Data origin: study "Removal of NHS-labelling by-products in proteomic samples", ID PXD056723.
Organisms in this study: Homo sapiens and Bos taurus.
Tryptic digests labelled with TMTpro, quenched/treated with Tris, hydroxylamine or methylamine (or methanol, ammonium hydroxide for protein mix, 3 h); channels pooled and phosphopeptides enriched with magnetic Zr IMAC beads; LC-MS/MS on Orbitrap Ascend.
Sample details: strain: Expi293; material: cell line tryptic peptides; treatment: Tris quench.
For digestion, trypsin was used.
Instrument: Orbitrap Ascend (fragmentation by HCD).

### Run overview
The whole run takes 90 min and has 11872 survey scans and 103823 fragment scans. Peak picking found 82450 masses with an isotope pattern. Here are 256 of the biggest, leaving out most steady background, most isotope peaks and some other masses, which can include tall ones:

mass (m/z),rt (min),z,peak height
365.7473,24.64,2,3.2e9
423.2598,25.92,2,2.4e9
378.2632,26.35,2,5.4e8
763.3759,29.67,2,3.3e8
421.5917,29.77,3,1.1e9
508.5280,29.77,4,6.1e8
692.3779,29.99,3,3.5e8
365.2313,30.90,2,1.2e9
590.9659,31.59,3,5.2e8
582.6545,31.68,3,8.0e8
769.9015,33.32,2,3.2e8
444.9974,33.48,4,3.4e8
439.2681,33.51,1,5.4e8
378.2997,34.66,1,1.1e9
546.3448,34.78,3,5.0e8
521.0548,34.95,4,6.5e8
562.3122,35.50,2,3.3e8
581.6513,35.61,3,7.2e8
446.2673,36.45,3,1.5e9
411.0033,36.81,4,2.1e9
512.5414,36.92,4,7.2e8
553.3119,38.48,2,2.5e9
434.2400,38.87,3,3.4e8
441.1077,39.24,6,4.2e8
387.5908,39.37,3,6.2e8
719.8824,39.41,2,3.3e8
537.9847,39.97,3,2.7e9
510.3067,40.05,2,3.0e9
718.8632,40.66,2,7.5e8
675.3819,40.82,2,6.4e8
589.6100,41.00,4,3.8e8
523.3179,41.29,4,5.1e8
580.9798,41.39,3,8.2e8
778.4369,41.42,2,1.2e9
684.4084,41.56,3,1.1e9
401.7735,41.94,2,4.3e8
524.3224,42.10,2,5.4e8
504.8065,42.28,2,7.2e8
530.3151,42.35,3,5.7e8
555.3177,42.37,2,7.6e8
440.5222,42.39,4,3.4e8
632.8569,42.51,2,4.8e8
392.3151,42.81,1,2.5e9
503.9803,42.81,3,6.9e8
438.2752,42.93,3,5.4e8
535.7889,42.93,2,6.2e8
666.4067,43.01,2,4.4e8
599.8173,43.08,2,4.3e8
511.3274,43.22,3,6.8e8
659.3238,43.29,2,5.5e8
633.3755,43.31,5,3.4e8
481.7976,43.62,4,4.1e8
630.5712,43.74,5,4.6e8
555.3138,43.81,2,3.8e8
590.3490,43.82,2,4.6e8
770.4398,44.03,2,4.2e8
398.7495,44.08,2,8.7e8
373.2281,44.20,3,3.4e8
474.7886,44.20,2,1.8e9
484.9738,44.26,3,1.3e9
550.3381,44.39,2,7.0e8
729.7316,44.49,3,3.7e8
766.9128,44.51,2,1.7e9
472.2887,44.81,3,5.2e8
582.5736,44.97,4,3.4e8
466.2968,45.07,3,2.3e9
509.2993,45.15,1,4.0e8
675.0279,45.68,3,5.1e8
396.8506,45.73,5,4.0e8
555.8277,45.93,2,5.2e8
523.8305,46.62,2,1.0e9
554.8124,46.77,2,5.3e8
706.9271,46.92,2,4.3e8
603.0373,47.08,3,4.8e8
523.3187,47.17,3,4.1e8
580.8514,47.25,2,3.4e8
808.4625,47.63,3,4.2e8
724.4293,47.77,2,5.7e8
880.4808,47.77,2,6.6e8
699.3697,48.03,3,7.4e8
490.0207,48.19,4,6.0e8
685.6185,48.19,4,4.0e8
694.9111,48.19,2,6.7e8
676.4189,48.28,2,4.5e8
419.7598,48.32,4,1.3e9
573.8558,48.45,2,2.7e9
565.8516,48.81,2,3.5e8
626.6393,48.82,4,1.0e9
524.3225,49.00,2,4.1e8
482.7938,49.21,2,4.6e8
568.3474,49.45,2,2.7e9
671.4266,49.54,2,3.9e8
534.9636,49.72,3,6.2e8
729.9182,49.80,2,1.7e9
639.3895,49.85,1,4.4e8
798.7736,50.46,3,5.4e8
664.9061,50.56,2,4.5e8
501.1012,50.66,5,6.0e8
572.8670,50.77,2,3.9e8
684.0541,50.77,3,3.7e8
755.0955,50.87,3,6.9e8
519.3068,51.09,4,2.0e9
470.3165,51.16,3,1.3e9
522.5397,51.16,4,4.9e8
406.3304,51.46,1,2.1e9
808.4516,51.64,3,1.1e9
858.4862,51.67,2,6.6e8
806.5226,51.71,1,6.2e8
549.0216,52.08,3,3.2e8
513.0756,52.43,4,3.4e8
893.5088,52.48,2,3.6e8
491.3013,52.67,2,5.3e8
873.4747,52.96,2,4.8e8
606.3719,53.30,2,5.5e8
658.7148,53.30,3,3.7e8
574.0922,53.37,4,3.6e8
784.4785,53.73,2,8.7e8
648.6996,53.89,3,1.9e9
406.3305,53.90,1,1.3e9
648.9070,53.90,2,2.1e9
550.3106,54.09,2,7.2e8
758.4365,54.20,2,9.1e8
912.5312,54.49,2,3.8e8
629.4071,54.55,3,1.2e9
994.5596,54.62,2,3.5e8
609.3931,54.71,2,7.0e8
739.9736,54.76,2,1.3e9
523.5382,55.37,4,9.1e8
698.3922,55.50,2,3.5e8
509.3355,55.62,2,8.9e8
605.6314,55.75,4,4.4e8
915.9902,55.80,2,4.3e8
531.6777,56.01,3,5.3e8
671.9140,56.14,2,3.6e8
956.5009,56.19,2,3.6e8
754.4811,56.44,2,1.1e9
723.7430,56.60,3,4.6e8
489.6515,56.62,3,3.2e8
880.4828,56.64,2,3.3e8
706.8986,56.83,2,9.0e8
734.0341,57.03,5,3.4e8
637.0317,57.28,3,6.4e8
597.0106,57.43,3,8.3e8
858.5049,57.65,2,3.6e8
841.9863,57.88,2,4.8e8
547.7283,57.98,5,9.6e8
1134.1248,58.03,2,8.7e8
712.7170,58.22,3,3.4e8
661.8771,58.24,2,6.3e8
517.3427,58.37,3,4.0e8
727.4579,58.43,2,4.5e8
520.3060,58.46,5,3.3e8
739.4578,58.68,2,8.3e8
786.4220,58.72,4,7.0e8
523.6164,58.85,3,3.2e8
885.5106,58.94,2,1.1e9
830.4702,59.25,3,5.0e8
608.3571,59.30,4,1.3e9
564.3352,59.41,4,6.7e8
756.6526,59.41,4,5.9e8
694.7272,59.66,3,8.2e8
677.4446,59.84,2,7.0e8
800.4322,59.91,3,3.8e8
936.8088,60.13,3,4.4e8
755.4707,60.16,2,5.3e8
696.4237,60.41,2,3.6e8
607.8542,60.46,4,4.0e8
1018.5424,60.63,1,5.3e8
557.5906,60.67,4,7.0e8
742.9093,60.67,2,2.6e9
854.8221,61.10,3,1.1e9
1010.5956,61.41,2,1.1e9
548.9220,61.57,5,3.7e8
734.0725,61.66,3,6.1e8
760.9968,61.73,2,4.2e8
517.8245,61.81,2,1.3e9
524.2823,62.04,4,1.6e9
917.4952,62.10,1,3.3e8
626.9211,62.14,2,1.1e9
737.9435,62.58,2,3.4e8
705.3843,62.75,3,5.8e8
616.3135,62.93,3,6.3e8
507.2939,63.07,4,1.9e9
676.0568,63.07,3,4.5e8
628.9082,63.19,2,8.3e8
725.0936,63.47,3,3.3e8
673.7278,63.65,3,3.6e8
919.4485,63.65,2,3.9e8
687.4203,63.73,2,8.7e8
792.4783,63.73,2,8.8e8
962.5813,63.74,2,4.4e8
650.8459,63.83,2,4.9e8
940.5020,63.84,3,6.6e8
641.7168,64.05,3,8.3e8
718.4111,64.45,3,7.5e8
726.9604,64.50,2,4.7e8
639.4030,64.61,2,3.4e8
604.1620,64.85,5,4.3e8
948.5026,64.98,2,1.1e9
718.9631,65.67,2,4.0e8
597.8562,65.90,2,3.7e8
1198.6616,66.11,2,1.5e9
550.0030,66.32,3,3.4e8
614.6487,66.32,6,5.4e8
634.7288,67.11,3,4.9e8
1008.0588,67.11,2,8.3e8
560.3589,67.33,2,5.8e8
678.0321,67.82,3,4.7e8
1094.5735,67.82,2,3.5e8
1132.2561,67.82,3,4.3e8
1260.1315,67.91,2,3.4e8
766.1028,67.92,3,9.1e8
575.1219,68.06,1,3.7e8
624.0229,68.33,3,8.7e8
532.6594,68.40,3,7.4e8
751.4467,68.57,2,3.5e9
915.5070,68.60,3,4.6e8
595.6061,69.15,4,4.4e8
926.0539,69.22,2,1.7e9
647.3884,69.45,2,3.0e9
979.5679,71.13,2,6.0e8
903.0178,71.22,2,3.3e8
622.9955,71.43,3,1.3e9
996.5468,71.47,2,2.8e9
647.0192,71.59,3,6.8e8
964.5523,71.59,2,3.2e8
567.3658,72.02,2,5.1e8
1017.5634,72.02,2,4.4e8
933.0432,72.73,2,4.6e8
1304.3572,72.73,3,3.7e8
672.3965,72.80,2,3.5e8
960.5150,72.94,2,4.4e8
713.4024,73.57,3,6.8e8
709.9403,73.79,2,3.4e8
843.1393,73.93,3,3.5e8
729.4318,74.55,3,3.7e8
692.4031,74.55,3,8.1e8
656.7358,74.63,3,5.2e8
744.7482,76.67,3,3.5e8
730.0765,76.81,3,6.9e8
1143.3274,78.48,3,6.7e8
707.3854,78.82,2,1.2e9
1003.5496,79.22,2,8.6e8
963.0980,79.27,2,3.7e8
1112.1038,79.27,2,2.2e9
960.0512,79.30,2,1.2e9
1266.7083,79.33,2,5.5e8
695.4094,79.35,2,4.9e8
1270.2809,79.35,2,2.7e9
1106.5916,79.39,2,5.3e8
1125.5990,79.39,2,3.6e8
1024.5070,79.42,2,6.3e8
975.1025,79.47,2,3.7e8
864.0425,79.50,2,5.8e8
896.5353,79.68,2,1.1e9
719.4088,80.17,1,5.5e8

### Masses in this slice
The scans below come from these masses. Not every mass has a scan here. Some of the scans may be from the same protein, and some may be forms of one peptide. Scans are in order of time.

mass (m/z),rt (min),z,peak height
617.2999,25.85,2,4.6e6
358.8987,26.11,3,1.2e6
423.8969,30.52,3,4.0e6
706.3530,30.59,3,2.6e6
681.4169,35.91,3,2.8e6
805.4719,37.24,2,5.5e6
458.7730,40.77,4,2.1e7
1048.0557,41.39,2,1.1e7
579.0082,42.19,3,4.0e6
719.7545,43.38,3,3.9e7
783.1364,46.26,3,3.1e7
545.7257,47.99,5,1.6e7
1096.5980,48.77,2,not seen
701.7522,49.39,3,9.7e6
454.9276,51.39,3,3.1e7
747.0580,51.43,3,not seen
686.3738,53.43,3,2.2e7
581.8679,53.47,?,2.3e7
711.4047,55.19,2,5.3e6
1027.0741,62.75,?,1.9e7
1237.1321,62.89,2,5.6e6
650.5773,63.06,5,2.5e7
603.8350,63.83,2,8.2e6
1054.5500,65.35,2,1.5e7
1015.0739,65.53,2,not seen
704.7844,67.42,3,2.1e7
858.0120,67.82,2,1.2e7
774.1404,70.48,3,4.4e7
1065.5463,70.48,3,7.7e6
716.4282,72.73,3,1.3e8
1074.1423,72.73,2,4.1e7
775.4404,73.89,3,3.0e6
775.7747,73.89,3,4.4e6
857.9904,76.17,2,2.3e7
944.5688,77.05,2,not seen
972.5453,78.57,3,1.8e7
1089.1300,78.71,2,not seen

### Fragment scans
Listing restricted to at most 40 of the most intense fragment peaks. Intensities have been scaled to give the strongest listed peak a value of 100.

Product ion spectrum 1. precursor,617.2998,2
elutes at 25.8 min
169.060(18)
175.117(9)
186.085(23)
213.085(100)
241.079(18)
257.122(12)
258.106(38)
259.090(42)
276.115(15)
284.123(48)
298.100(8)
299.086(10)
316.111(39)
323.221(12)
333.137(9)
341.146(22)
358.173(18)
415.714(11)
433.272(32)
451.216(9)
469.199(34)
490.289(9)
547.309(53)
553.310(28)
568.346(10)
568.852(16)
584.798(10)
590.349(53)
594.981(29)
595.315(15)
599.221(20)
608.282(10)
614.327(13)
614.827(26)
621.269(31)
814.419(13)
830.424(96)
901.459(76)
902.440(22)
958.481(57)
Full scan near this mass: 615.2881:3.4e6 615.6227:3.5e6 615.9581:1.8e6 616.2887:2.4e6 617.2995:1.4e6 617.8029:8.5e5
Peptide: (+304.21)-QGGAPDAGQE 0.99
Peak annotations:
ion	m/z
y2	276.12
y3	333.14
b1	433.27
b2	490.29
b3	547.31
b6	830.42
b7	901.46
b8	958.48
y2-H2O	258.11
y2-NH3	259.09
y3-NH3	316.11
y6-NH3	599.22
int GQ	186.09
int PD	213.09
int AGQ	257.12
int APD	284.12
int PDAGQ	469.20

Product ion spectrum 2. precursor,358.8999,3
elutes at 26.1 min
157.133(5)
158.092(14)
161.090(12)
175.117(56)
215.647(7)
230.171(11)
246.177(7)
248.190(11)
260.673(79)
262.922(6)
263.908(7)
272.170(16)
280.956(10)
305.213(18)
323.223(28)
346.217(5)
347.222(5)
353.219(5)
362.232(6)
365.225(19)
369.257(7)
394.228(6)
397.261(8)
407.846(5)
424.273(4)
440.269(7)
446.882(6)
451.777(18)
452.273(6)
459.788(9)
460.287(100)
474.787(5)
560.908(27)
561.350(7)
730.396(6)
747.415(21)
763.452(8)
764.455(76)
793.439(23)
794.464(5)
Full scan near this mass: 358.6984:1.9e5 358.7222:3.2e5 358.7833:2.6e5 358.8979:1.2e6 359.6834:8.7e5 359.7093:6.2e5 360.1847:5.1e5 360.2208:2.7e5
Peptide: none found

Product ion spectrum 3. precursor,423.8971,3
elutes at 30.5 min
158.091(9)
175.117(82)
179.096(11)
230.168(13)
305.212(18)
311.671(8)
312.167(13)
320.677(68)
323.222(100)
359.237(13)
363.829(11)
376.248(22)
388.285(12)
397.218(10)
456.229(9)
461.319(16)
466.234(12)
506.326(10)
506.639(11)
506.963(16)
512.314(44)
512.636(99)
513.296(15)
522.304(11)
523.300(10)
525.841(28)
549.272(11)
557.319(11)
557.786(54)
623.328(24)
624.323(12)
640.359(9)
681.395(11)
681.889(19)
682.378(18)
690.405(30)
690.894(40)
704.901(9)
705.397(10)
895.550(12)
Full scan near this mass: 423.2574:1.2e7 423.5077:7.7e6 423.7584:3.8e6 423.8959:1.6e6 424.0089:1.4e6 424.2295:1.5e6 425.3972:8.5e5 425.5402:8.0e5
Peptide: (+304.21)-GDRYDALR 0.35; else another sequence or form 0.65
Peak annotations:
ion	m/z
y1	175.12
y3	359.24
y6++	397.22
b5++	456.23
y1-NH3	158.09
tag ion	305.21

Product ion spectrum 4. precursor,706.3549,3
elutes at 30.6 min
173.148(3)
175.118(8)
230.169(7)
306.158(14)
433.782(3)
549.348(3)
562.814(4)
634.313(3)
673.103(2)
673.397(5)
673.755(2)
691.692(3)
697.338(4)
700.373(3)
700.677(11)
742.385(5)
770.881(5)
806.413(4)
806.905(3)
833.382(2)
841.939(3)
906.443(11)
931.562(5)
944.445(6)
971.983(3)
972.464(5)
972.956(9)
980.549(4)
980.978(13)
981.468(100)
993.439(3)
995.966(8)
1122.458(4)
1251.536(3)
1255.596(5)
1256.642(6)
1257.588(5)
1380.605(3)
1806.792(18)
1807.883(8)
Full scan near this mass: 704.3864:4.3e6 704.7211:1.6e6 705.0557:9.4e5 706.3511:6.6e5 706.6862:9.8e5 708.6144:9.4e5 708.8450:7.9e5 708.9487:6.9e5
Peptide: (+304.21)-K(+304.21)EEEC(+57.02)QAGAAEMR 0.99
Peak annotations:
ion	m/z
y1	175.12
y2	306.16
y8	833.38
y9	993.44
y10	1122.46
b2++	433.78
b7++	742.39
b9++	806.41
b10++	841.94
b11++	906.44
b12++	971.98
precursor-NH3+++	700.68

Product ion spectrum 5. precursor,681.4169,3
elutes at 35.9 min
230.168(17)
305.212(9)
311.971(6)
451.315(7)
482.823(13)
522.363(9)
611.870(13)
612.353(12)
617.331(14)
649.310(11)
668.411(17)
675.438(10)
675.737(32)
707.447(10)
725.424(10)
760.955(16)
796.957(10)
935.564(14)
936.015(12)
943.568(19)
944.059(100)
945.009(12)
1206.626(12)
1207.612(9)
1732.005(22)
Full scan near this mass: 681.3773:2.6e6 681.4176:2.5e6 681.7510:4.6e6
Peptide: (+304.21)-K(+304.21)VQSGNINAAK(+304.21) 0.99
Peak annotations:
ion	m/z
y1	451.32
y2	522.36
y4	707.45
b3++	482.82
b6++	611.87
b7++	668.41
b8++	725.42
b9++	760.96
precursor-NH3+++	675.74
tag ion	305.21

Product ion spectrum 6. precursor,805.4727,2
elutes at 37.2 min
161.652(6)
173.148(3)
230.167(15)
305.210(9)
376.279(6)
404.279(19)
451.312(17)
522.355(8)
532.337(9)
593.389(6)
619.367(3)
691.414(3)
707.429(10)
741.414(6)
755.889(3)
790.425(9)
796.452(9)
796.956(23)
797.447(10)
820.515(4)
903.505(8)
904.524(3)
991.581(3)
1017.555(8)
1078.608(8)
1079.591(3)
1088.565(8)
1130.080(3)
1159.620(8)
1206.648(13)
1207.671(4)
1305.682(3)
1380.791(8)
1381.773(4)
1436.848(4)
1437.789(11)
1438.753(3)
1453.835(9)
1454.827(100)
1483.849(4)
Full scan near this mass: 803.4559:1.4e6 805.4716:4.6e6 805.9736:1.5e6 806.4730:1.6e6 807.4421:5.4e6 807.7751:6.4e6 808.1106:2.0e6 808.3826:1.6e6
Peptide: (+304.21)-VQSGNINAAK(+304.21) 0.99
Peak annotations:
ion	m/z
y1	451.31
y2	522.36
y3	593.39
y4	707.43
y5	820.52
y7	991.58
y8	1078.61
b1	404.28
b2	532.34
b3	619.37
b5	790.43
b6	903.51
b7	1017.56
b9	1159.62
a1	376.28
precursor-NH3++	796.96
tag ion	305.21

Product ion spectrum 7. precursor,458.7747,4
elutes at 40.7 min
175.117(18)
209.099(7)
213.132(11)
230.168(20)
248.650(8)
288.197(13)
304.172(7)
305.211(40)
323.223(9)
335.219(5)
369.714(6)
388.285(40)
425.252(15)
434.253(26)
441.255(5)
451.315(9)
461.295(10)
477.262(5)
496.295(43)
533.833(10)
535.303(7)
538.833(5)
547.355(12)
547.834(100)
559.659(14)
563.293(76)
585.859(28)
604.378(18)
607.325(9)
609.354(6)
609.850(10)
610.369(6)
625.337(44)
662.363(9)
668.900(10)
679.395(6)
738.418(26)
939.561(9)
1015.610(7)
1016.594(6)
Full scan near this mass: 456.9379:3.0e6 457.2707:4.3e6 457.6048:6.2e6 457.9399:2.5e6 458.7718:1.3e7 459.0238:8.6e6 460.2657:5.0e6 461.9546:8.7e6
Peptide: (+304.21)-EEVK(+304.21)LEAHIR 0.99
Peak annotations:
ion	m/z
y1	175.12
y2	288.20
y3	425.25
y3++	213.13
y4	496.30
y4++	248.65
y5	625.34
y6	738.42
y6++	369.71
y7++	585.86
b1	434.25
b2	563.29
b3	662.36
b4++	547.83
b5++	604.38
b6++	668.90
y5-H2O	607.33
b4-H2O++	538.83
a2	535.30
tag ion	305.21

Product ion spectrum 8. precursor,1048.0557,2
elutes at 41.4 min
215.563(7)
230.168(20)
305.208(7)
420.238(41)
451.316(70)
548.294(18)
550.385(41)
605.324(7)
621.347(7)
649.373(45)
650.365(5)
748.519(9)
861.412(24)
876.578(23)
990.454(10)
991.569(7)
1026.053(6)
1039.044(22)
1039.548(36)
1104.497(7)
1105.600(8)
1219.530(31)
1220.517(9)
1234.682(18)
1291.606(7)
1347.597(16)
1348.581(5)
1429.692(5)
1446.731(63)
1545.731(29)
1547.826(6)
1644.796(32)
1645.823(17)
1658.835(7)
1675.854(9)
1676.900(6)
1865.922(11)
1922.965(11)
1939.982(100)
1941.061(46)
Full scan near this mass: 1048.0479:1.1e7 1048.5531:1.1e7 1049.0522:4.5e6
Peptide: (+304.21)-DQTPDENDQVVVK(+304.21) 0.99
Peak annotations:
ion	m/z
y1	451.32
y2	550.39
y4	748.52
y5	876.58
y8	1234.68
y11	1547.83
y12	1675.85
b1	420.24
b2	548.29
b5	861.41
b6	990.45
b7	1104.50
b8	1219.53
b9	1347.60
b11	1545.73
b12	1644.80
y12-NH3	1658.84
a3	621.35
precursor-H2O++	1039.04
precursor-NH3++	1039.55

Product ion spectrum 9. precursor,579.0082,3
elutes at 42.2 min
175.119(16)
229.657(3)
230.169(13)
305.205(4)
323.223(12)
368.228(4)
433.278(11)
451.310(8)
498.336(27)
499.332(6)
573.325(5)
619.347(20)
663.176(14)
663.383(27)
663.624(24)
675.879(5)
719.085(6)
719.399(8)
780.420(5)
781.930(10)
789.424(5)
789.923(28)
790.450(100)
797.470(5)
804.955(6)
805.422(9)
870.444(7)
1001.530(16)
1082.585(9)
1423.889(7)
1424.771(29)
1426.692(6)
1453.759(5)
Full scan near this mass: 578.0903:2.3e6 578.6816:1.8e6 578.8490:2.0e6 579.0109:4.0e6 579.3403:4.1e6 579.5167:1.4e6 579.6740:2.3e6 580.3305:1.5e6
Peptide: (+304.21)-QK(+304.21)PC(+57.02)DLPLR 0.80; else another sequence or form 0.20
Peak annotations:
ion	m/z
y1	175.12
y4	498.34
y7	870.44
b1	433.28
b5++	619.35
b6++	675.88
y3-NH3	368.23
precursor-NH3+++	573.33

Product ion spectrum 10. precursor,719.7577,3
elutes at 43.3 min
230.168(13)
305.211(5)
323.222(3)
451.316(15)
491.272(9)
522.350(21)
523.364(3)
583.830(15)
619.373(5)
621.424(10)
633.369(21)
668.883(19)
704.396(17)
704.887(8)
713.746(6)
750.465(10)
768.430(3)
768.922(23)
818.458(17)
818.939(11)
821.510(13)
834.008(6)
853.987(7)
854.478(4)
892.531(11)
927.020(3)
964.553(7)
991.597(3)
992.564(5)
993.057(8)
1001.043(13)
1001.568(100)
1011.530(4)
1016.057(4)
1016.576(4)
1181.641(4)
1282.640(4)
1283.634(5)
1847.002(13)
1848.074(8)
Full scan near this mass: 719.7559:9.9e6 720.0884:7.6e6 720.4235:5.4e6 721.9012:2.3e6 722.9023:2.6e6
Peptide: (+304.21)-ADK(+304.21)NEVAAEVAK(+304.21) 0.99
Peak annotations:
ion	m/z
y1	451.32
y2	522.35
y3	621.42
y4	750.47
y5	821.51
y6	892.53
y7	991.60
y10++	834.01
b2	491.27
b5++	583.83
b6++	633.37
b7++	668.88
b8++	704.40
b9++	768.92
b10++	818.46
b11++	853.99
precursor-H2O+++	713.75
tag ion	305.21

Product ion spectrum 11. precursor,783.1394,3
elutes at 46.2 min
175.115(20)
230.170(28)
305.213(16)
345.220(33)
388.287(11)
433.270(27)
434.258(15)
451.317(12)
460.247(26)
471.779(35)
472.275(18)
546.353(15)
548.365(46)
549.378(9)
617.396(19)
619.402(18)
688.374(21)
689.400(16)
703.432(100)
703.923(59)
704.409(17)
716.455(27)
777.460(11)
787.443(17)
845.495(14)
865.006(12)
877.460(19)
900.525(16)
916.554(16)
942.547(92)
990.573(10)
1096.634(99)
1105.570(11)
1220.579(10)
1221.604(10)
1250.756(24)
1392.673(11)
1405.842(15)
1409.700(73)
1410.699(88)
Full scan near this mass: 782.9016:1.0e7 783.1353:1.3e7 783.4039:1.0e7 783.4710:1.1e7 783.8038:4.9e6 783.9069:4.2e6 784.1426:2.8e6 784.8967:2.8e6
Peptide: (+304.21)-QLAVAEGK(+304.21)PPEAPK(+304.21) 0.99
Peak annotations:
ion	m/z
y1	451.32
y2	548.37
y3	619.40
y5	845.50
y6	942.55
y6++	471.78
b1	433.27
b2	546.35
b3	617.40
b4	716.46
b8	1405.84
b8++	703.43
b11++	865.01
b12++	900.53
precursor-NH3+++	777.46
tag ion	305.21

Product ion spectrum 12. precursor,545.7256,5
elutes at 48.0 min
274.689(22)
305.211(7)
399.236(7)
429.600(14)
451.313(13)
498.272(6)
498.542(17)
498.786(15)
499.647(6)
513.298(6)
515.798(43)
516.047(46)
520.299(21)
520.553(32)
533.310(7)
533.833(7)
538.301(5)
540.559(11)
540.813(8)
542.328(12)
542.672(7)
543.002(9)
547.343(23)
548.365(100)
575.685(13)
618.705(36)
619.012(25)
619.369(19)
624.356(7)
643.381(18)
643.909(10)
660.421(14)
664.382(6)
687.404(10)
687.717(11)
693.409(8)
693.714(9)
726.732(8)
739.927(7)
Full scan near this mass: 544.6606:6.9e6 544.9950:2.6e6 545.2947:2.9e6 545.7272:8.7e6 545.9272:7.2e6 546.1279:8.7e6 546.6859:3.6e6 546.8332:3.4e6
Peptide: (+304.21)-IELHGK(+304.21)PIEVEHSVPK(+304.21) 0.99
Peak annotations:
ion	m/z
y1	451.31
y2	548.37
y2++	274.69
y12+++	643.38
b2	547.34
b3	660.42
b4++	399.24
b6++	643.91
b6+++	429.60
b8+++	499.65
b9+++	542.67
b10+++	575.69
b11+++	618.71
b12+++	664.38
b13+++	693.41
precursor-NH3^5	542.33
tag ion	305.21
b9+++ isotope	543.00

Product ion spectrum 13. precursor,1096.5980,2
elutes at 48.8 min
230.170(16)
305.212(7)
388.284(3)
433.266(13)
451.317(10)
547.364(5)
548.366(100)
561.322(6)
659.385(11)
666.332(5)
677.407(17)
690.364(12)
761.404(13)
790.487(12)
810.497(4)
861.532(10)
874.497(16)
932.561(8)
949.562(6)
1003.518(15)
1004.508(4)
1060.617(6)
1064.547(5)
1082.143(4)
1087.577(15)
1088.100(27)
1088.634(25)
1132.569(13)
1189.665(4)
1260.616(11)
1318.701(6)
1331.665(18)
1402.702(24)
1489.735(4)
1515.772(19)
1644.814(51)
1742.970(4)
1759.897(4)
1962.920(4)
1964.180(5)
Peptide: (+304.21)-QQEALEEQAALEPK(+304.21) 0.99
Peak annotations:
ion	m/z
y1	451.32
y2	548.37
y3	677.41
y4	790.49
y5	861.53
y6	932.56
y7	1060.62
y8	1189.67
y9	1318.70
y13	1759.90
b1	433.27
b2	561.32
b3	690.36
b4	761.40
b5	874.50
b6	1003.52
b7	1132.57
b8	1260.62
b9	1331.67
b10	1402.70
b11	1515.77
b12	1644.81
y3-H2O	659.39
precursor-H2O++	1087.58
precursor-NH3++	1088.10
tag ion	305.21

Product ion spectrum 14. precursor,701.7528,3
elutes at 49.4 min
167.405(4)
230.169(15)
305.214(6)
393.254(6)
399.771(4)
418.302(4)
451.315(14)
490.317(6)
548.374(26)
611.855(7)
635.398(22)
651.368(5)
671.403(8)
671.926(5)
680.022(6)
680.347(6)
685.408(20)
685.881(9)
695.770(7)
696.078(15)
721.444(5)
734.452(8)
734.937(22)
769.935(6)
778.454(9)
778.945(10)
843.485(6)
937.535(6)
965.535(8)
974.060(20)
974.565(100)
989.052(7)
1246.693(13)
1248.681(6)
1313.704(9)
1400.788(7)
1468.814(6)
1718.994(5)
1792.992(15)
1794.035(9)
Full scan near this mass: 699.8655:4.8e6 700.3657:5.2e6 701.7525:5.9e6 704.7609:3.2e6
Peptide: (+304.21)-IK(+304.21)EENFVSPK(+304.21) 0.99
Peak annotations:
ion	m/z
y1	451.32
y2	548.37
y3	635.40
y9++	843.49
b1	418.30
b3++	490.32
b6++	685.41
b7++	734.94
b8++	778.45
b8-NH3++	769.94
precursor-NH3+++	696.08
tag ion	305.21

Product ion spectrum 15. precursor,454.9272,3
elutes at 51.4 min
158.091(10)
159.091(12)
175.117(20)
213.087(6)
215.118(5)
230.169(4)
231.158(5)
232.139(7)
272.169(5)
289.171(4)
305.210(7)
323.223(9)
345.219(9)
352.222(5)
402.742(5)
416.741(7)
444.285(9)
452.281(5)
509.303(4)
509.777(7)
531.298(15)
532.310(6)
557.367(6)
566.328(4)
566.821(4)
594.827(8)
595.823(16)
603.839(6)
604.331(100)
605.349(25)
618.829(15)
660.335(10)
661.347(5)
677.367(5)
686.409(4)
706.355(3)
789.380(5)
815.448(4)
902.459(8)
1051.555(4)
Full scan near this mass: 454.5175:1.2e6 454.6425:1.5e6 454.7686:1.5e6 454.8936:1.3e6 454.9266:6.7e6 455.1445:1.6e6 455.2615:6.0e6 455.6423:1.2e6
Peptide: (+304.21)-RLEEWLGR 0.99
Peak annotations:
ion	m/z
y1	175.12
y2	232.14
y3	345.22
y4	531.30
y5	660.34
y6	789.38
y7	902.46
b1++	231.16
b3++	352.22
b4++	416.74
b5++	509.78
b6++	566.33
b7++	594.83
y1-NH3	158.09
b2-NH3	557.37
b3-NH3	686.41
b4-NH3	815.45
imm(W)	159.09
tag ion	305.21

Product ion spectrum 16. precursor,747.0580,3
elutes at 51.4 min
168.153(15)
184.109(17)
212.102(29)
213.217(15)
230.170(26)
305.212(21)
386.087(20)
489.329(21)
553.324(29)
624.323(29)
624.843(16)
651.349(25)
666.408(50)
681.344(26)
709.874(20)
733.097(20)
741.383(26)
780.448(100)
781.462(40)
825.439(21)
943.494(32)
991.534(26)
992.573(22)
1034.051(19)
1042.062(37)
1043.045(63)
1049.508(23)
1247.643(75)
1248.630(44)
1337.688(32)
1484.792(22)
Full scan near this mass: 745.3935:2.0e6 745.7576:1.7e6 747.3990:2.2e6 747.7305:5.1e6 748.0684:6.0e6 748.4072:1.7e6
Peptide: (+304.21)-FTLNPNPTGVQNPHIER picked at isotope +1 0.50; else (+304.21)-FTLNPN(+0.98)PTGVQNPHIER 0.25; else (+304.21)-FTLNPNPTGVQN(+0.98)PHIER 0.05; else another sequence or form 0.20
Either deamidation, or the instrument picked a heavier isotope.
Peak annotations for the first candidate:
ion	m/z
y5	651.35
y11	1247.64
y11++	624.32
y12++	681.34
b2	553.32
b3	666.41
b4	780.45
b6	991.53
tag ion	305.21

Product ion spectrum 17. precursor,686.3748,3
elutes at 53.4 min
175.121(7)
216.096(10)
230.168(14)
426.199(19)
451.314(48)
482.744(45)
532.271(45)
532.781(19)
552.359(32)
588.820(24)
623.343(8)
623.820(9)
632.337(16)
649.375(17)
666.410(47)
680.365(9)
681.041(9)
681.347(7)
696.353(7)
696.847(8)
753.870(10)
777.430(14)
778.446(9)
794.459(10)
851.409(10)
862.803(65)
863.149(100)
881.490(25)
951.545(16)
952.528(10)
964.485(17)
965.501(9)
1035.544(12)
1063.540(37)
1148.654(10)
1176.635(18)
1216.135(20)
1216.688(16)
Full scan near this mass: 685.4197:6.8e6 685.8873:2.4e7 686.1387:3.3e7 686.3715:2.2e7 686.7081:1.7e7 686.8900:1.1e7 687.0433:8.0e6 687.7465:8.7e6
Peptide: (+42.01)-MMGHRPVLVLSQNTK(+304.21) 0.99
Peak annotations:
ion	m/z
y1	451.31
y2	552.36
y3	666.41
y4	794.46
y5	881.49
b7	851.41
b7++	426.20
b8	964.49
b8++	482.74
b9	1063.54
b9++	532.27
b10	1176.64
b10++	588.82
b11++	632.34
b12++	696.35
y3-NH3	649.38
y4-NH3	777.43
b11-H2O++	623.34
b11-NH3++	623.82
a9	1035.54
precursor-H2O+++	680.37
int SQ	216.10

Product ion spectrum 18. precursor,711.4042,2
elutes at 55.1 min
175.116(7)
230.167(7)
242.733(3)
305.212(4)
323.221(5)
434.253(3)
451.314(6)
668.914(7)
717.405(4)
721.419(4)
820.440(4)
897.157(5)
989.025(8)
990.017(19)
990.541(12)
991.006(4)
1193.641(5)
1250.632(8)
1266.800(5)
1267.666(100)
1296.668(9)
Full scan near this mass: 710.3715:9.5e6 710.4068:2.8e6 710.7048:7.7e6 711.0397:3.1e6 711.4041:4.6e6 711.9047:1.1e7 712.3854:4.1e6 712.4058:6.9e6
Peptide: no reliable match

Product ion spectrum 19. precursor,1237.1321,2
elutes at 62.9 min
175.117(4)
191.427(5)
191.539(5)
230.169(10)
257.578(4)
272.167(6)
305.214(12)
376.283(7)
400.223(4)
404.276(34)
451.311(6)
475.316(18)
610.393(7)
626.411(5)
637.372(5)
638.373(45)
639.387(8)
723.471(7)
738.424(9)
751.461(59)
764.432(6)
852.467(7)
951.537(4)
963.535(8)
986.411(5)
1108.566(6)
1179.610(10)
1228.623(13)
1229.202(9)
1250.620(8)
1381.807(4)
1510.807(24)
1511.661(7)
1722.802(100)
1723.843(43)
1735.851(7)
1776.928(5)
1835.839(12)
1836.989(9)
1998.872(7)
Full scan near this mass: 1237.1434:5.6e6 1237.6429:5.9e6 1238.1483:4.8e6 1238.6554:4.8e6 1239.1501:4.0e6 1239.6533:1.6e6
Peptide: (+304.21)-VAYIPDEMAAQQNPLQQPR 0.99
Peak annotations:
ion	m/z
y1	175.12
y2	272.17
y3	400.22
y6	738.42
y7	852.47
y9	1108.57
y10	1179.61
y15	1722.80
b1	404.28
b2	475.32
b3	638.37
b4	751.46
b6	963.54
b13	1735.85
a1	376.28
a3	610.39
precursor-NH3++	1228.62

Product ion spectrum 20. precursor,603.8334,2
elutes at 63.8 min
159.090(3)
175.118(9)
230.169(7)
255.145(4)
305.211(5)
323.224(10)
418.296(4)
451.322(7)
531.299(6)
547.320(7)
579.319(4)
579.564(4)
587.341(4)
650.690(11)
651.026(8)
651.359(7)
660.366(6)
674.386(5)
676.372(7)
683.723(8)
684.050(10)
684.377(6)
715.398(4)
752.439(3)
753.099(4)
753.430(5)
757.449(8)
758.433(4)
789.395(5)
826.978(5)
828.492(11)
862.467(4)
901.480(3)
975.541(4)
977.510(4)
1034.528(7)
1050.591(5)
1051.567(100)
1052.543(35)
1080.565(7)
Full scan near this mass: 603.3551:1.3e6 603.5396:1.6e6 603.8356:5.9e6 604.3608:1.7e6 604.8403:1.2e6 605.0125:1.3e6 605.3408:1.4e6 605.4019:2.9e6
Against scan 15, this peptide measures about 156.11 Da lighter. Recurring here: scan 15's y1, y4 and y6.
Peptide: (+304.21)-LEEWLGR 0.70; else another sequence or form 0.30
Peak annotations:
ion	m/z
y1	175.12
y4	531.30
y6	789.40
b1	418.30
b3	676.37
b4	862.47
b5	975.54
imm(W)	159.09
tag ion	305.21

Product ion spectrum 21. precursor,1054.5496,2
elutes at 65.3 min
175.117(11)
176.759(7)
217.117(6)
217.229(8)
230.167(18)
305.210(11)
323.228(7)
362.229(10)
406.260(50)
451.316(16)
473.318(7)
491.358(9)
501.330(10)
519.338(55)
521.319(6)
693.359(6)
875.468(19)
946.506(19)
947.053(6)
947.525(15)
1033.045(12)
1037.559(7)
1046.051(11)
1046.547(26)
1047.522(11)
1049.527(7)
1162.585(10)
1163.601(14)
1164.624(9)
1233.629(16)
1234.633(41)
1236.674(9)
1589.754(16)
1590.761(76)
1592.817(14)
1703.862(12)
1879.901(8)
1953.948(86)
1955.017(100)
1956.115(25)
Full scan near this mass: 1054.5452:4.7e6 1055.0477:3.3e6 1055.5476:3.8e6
Peptide: (+304.21)-TLPGSDWTPNAQFITR 0.90
Peak annotations:
ion	m/z
y1	175.12
y8	946.51
y10	1233.63
y14	1589.75
b1	406.26
b2	519.34
b6	875.47
b8	1162.59
b2-H2O	501.33
a2	491.36
precursor-NH3++	1046.05
tag ion	305.21
precursor-NH3++ isotope	1046.55

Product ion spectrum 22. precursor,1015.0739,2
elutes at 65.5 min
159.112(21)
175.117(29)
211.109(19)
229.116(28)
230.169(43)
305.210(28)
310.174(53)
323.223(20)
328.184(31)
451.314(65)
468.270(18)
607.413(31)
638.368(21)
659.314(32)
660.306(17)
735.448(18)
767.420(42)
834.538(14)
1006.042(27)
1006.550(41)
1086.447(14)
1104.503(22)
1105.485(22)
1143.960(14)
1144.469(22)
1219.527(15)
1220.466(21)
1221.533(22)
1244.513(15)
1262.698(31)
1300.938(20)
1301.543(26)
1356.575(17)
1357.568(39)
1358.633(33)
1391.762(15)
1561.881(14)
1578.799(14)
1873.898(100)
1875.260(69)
Peptide: (+304.21)-YGIEPTMVVQGVK(+304.21) 0.99
Peak annotations:
ion	m/z
y1	451.31
y3	607.41
y5	834.54
y10	1391.76
y12	1561.88
b1	468.27
b3	638.37
b4	767.42
precursor-NH3++	1006.55
tag ion	305.21

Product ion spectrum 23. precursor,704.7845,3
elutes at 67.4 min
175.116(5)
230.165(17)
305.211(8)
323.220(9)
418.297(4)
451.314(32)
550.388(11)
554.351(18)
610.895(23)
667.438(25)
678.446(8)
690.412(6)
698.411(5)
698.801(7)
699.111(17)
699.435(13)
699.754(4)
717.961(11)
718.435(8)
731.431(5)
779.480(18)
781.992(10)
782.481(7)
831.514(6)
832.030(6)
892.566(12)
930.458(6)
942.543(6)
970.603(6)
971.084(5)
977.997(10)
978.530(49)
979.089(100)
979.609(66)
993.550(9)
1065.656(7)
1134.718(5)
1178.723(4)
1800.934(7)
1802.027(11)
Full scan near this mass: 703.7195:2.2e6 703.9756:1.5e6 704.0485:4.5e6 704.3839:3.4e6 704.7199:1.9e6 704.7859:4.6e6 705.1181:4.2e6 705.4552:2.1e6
Peptide: (+304.21)-K(+304.21)IQEILTQVK(+304.21) 0.99
Peak annotations:
ion	m/z
y1	451.31
y2	550.39
y3	678.45
y4	779.48
y5	892.57
y7	1134.72
b4++	554.35
b5++	610.90
b6++	667.44
b7++	717.96
b8++	781.99
b9++	831.51
precursor-NH3+++	699.11
tag ion	305.21

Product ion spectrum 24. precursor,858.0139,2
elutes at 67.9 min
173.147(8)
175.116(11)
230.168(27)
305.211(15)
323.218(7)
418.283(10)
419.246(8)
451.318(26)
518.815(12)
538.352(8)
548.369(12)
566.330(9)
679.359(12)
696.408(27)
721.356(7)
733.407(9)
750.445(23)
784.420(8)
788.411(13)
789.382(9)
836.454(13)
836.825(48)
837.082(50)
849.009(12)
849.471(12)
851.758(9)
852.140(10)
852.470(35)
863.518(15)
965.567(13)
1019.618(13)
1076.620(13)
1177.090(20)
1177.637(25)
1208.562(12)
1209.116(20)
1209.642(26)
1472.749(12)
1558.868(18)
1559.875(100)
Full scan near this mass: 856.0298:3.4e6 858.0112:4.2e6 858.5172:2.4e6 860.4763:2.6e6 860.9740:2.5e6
Peptide: (+304.21)-NFALLGVGTSK(+304.21) 0.99
Peak annotations:
ion	m/z
y1	451.32
y2	538.35
y4	696.41
b2	566.33
b4	750.45
b5	863.52
b7	1019.62
b4-NH3	733.41
precursor-H2O++	849.01
tag ion	305.21

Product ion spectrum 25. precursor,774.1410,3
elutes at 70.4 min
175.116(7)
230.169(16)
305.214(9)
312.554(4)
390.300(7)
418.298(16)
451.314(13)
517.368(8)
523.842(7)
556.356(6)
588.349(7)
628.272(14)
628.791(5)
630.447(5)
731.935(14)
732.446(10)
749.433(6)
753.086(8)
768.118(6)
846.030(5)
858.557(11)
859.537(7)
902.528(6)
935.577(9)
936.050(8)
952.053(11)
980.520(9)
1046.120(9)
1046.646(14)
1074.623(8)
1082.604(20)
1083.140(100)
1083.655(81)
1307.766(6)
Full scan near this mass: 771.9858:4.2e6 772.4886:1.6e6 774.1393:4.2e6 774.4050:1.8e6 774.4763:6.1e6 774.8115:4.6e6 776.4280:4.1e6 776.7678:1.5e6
Peptide: (+304.21)-IVLLDSSLEYK(+304.21)K(+304.21) 0.99
Peak annotations:
ion	m/z
y1	451.31
y3++	523.84
y7++	731.94
y10++	902.53
y11++	952.05
b1	418.30
b2	517.37
b3	630.45
b5	858.56
b11++	935.58
a1	390.30
tag ion	305.21

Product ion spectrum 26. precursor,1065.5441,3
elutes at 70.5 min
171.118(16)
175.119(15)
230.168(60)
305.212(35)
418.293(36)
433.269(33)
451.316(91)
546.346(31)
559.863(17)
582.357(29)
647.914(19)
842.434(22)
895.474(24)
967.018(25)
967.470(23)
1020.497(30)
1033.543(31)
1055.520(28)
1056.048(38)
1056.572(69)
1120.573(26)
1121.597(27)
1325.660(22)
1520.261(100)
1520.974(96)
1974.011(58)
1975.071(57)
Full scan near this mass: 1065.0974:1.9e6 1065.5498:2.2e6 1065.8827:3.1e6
Peptide: (+304.21)-QITEEDLEGK(+304.21)TEEEIEMMK(+304.21) 0.99
Peak annotations:
ion	m/z
y1	451.32
y2	582.36
y4	842.43
y11++	967.02
b1	433.27
b2	546.35
b6	1020.50
b13++	1056.05
b14++	1120.57
tag ion	305.21

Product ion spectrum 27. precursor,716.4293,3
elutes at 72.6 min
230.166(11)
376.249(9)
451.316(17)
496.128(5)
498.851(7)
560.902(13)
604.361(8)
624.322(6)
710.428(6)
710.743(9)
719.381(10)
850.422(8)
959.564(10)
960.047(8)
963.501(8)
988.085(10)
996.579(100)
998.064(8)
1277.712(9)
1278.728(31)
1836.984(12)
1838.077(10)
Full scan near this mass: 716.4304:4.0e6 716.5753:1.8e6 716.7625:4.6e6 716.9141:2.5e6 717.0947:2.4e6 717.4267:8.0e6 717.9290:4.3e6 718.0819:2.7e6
Peptide: (+304.21)-ALDDMISTLK(+304.21)K(+304.21) 0.99
Peak annotations:
ion	m/z
y1	451.32
y3++	498.85
b1	376.25
b3	604.36
b4	719.38
b5	850.42
b6	963.50
precursor-H2O+++	710.43
precursor-NH3+++	710.74

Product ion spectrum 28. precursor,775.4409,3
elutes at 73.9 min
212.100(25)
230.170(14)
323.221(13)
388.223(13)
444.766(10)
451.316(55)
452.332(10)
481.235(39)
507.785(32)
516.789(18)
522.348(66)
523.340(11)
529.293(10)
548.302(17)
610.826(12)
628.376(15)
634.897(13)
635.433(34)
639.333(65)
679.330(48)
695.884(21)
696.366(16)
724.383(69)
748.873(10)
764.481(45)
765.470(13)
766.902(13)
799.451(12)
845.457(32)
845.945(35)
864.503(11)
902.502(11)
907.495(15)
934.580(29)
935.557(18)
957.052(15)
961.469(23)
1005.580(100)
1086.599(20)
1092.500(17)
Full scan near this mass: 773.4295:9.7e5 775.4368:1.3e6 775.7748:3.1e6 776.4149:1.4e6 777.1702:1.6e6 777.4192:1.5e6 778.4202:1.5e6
Peptide: (+304.21)-SHVFLSGMGGLGLEIAK(+304.21) 0.99
Peak annotations:
ion	m/z
y1	451.32
y2	522.35
y3	635.43
y4	764.48
y6	934.58
b3	628.38
b4++	388.22
b5++	444.77
b7++	516.79
b9++	610.83
b10++	639.33
b11++	695.88
b12++	724.38
b14++	845.46
b7-H2O++	507.79

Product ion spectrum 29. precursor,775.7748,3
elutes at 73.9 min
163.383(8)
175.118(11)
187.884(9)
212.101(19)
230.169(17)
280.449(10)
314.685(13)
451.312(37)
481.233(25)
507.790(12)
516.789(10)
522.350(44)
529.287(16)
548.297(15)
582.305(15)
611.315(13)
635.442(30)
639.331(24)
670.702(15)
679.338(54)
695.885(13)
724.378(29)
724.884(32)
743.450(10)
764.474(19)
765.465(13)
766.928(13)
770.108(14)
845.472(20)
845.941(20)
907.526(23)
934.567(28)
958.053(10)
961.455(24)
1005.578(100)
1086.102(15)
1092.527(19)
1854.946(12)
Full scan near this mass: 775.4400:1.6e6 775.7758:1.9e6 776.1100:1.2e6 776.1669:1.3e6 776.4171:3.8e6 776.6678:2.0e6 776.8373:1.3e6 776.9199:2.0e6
Peptide: (+304.21)-SHVFLSGMGGLGLEIAK(+304.21) picked at isotope +1 0.99
Peak annotations:
ion	m/z
y1	451.31
y2	522.35
y3	635.44
y4	764.47
y6	934.57
b3++	314.69
b7++	516.79
b8++	582.31
b10++	639.33
b11++	695.89
b12++	724.38
y13-NH3++	766.93
y16-H2O++	958.05
b7-H2O++	507.79
b12++ isotope	724.88

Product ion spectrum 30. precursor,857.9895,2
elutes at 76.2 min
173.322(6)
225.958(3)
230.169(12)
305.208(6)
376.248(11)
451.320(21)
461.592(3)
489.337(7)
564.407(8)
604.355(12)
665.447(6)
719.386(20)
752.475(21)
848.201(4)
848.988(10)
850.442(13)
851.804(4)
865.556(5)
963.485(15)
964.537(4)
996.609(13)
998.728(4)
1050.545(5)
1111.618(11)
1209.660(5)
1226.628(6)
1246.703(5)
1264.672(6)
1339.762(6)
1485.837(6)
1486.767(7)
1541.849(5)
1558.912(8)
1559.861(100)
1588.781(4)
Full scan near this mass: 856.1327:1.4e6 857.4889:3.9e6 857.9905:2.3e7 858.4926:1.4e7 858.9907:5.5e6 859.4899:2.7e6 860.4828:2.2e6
Compared with scan 27, this peptide measures about 432.30 Da lighter. The peaks in common include scan 27's b1, b3, b4 and y1.
Peptide: (+304.21)-ALDDMISTLK(+304.21) 0.99
Peak annotations:
ion	m/z
y1	451.32
y2	564.41
y3	665.45
y4	752.48
y5	865.56
y6	996.61
y7	1111.62
y9	1339.76
b1	376.25
b2	489.34
b3	604.36
b4	719.39
b5	850.44
b7	1050.55
b9	1264.67
y8-NH3	1209.66
precursor-H2O++	848.99

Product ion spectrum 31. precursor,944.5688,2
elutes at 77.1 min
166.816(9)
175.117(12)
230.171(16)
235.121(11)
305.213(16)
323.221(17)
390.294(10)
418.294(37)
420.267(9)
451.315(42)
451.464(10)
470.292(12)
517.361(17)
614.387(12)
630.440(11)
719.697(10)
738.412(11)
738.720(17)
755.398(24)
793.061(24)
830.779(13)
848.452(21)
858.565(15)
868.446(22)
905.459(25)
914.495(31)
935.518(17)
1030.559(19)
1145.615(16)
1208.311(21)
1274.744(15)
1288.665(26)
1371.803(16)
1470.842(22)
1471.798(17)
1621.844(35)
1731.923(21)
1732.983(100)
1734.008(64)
Against scan 25, the neutral mass is about 432.28 Da lighter. Shared peaks include scan 25's b1, b2, b3, b5 and y1.
Peptide: (+304.21)-IVLLDSSLEYK(+304.21) 0.90
Peak annotations:
ion	m/z
y1	451.32
y2	614.39
y6	1030.56
y7	1145.62
y10	1470.84
b1	418.29
b2	517.36
b3	630.44
b5	858.57
b9	1274.74
a1	390.29
tag ion	305.21

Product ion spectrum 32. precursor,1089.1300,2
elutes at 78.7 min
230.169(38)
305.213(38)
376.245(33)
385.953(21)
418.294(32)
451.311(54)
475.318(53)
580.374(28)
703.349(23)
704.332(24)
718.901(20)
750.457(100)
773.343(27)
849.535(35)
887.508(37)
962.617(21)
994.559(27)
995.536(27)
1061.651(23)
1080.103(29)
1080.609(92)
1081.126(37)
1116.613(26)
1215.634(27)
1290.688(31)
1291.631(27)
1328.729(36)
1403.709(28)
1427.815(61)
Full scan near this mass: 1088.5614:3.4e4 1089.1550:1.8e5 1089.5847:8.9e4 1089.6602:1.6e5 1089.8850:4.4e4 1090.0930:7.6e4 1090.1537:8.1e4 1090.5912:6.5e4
Peptide: (+304.21)-LNQNLNDVLVGLEK(+304.21) 0.99
Peak annotations:
ion	m/z
y1	451.31
y2	580.37
y4	750.46
y5	849.54
y6	962.62
b1	418.29
b7	1116.61
b9	1328.73
b10	1427.82
precursor-NH3++	1080.61
tag ion	305.21

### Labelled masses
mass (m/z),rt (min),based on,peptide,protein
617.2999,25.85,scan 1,(+304.21)-QGGAPDAGQE,CCT3
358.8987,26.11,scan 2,unlabelled,-
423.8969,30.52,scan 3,(+304.21)-GDRYDALR (only a guess),"UBA6, if the peptide is right"
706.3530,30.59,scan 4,(+304.21)-K(+304.21)EEEC(+57.02)QAGAAEMR,CDK5RAP3
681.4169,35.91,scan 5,(+304.21)-K(+304.21)VQSGNINAAK(+304.21),CCT3
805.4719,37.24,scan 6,(+304.21)-VQSGNINAAK(+304.21),CCT3
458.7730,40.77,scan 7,(+304.21)-EEVK(+304.21)LEAHIR,IGF2BP3 (or a close relative)
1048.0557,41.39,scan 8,(+304.21)-DQTPDENDQVVVK(+304.21),IGF2BP3
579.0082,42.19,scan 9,(+304.21)-QK(+304.21)PC(+57.02)DLPLR (uncertain),"IGF2BP3, if the peptide is right"
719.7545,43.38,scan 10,(+304.21)-ADK(+304.21)NEVAAEVAK(+304.21),MARS1
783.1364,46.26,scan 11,(+304.21)-QLAVAEGK(+304.21)PPEAPK(+304.21),MARS1
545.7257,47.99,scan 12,(+304.21)-IELHGK(+304.21)PIEVEHSVPK(+304.21),IGF2BP3
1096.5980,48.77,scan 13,(+304.21)-QQEALEEQAALEPK(+304.21),CDK5RAP3
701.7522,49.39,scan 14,(+304.21)-IK(+304.21)EENFVSPK(+304.21),IGF2BP3
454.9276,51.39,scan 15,(+304.21)-RLEEWLGR,MARS1
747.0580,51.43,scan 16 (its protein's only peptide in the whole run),(+304.21)-FTLNPNPTGVQNPHIER picked at isotope +1 (uncertain),"MAP2K4, if the peptide is right (rests on one peptide)"
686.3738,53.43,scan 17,(+42.01)-MMGHRPVLVLSQNTK(+304.21),CCT3
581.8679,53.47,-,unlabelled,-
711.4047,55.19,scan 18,unlabelled,-
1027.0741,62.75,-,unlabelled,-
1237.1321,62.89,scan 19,(+304.21)-VAYIPDEMAAQQNPLQQPR,IGF2BP3
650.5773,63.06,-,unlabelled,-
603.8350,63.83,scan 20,(+304.21)-LEEWLGR (uncertain),"MARS1 (or a close relative), if the peptide is right"
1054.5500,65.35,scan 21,(+304.21)-TLPGSDWTPNAQFITR,MARS1
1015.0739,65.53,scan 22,(+304.21)-YGIEPTMVVQGVK(+304.21),UBA6
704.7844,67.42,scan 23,(+304.21)-K(+304.21)IQEILTQVK(+304.21),IGF2BP3
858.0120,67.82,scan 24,(+304.21)-NFALLGVGTSK(+304.21),UBA6
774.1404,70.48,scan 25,(+304.21)-IVLLDSSLEYK(+304.21)K(+304.21),CCT3
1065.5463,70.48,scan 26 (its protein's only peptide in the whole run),(+304.21)-QITEEDLEGK(+304.21)TEEEIEMMK(+304.21),SNRNP27 (rests on one peptide)
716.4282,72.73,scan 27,(+304.21)-ALDDMISTLK(+304.21)K(+304.21),CCT3
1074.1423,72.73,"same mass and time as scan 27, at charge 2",(+304.21)-ALDDMISTLK(+304.21)K(+304.21),CCT3
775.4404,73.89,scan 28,(+304.21)-SHVFLSGMGGLGLEIAK(+304.21),UBA6
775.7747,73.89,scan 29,(+304.21)-SHVFLSGMGGLGLEIAK(+304.21) picked at isotope +1,UBA6
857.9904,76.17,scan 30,(+304.21)-ALDDMISTLK(+304.21),CCT3
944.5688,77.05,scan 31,(+304.21)-IVLLDSSLEYK(+304.21),CCT3
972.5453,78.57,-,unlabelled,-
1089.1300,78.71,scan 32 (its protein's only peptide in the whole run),(+304.21)-LNQNLNDVLVGLEK(+304.21),BIN1 (rests on one peptide)

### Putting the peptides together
- Scans 1, 5, 6, 17, 25, 27, 30 and 31: 8 peptides of T-complex protein 1 subunit gamma (CCT3, P49368). These scans cover residues 1-15, 21-31, 129-139, 238-249 and 536-545 of its 545 residues.
- Scans 4 and 13: 2 peptides of CDK5 regulatory subunit-associated protein 3 (CDK5RAP3, Q96JB5). These scans cover residues 146-158 and 458-471 of its 506 residues.
- Scans 7, 8, 12, 14, 19 and 23: 6 peptides of Insulin-like growth factor 2 mRNA-binding protein 3 (IGF2BP3, O00425). These scans cover residues 61-76, 151-169, 474-493, 526-538 and 552-561 of its 579 residues. 1 of the peptides could also come from a close relative. Scan 9 may belong here too.
- Scans 10, 11, 15 and 21: 4 peptides of Methionine--tRNA ligase, cytoplasmic (MARS1, P56192). These scans cover residues 460-483, 864-875 and 882-895 of its 900 residues. Scan 20 may belong here too.
- Scans 22, 24, 28 and 29: 3 peptides of Ubiquitin-like modifier-activating enzyme 6 (UBA6, A0AVT1). These scans cover residues 62-78, 478-488 and 979-991 of its 1052 residues. Scan 3 may belong here too.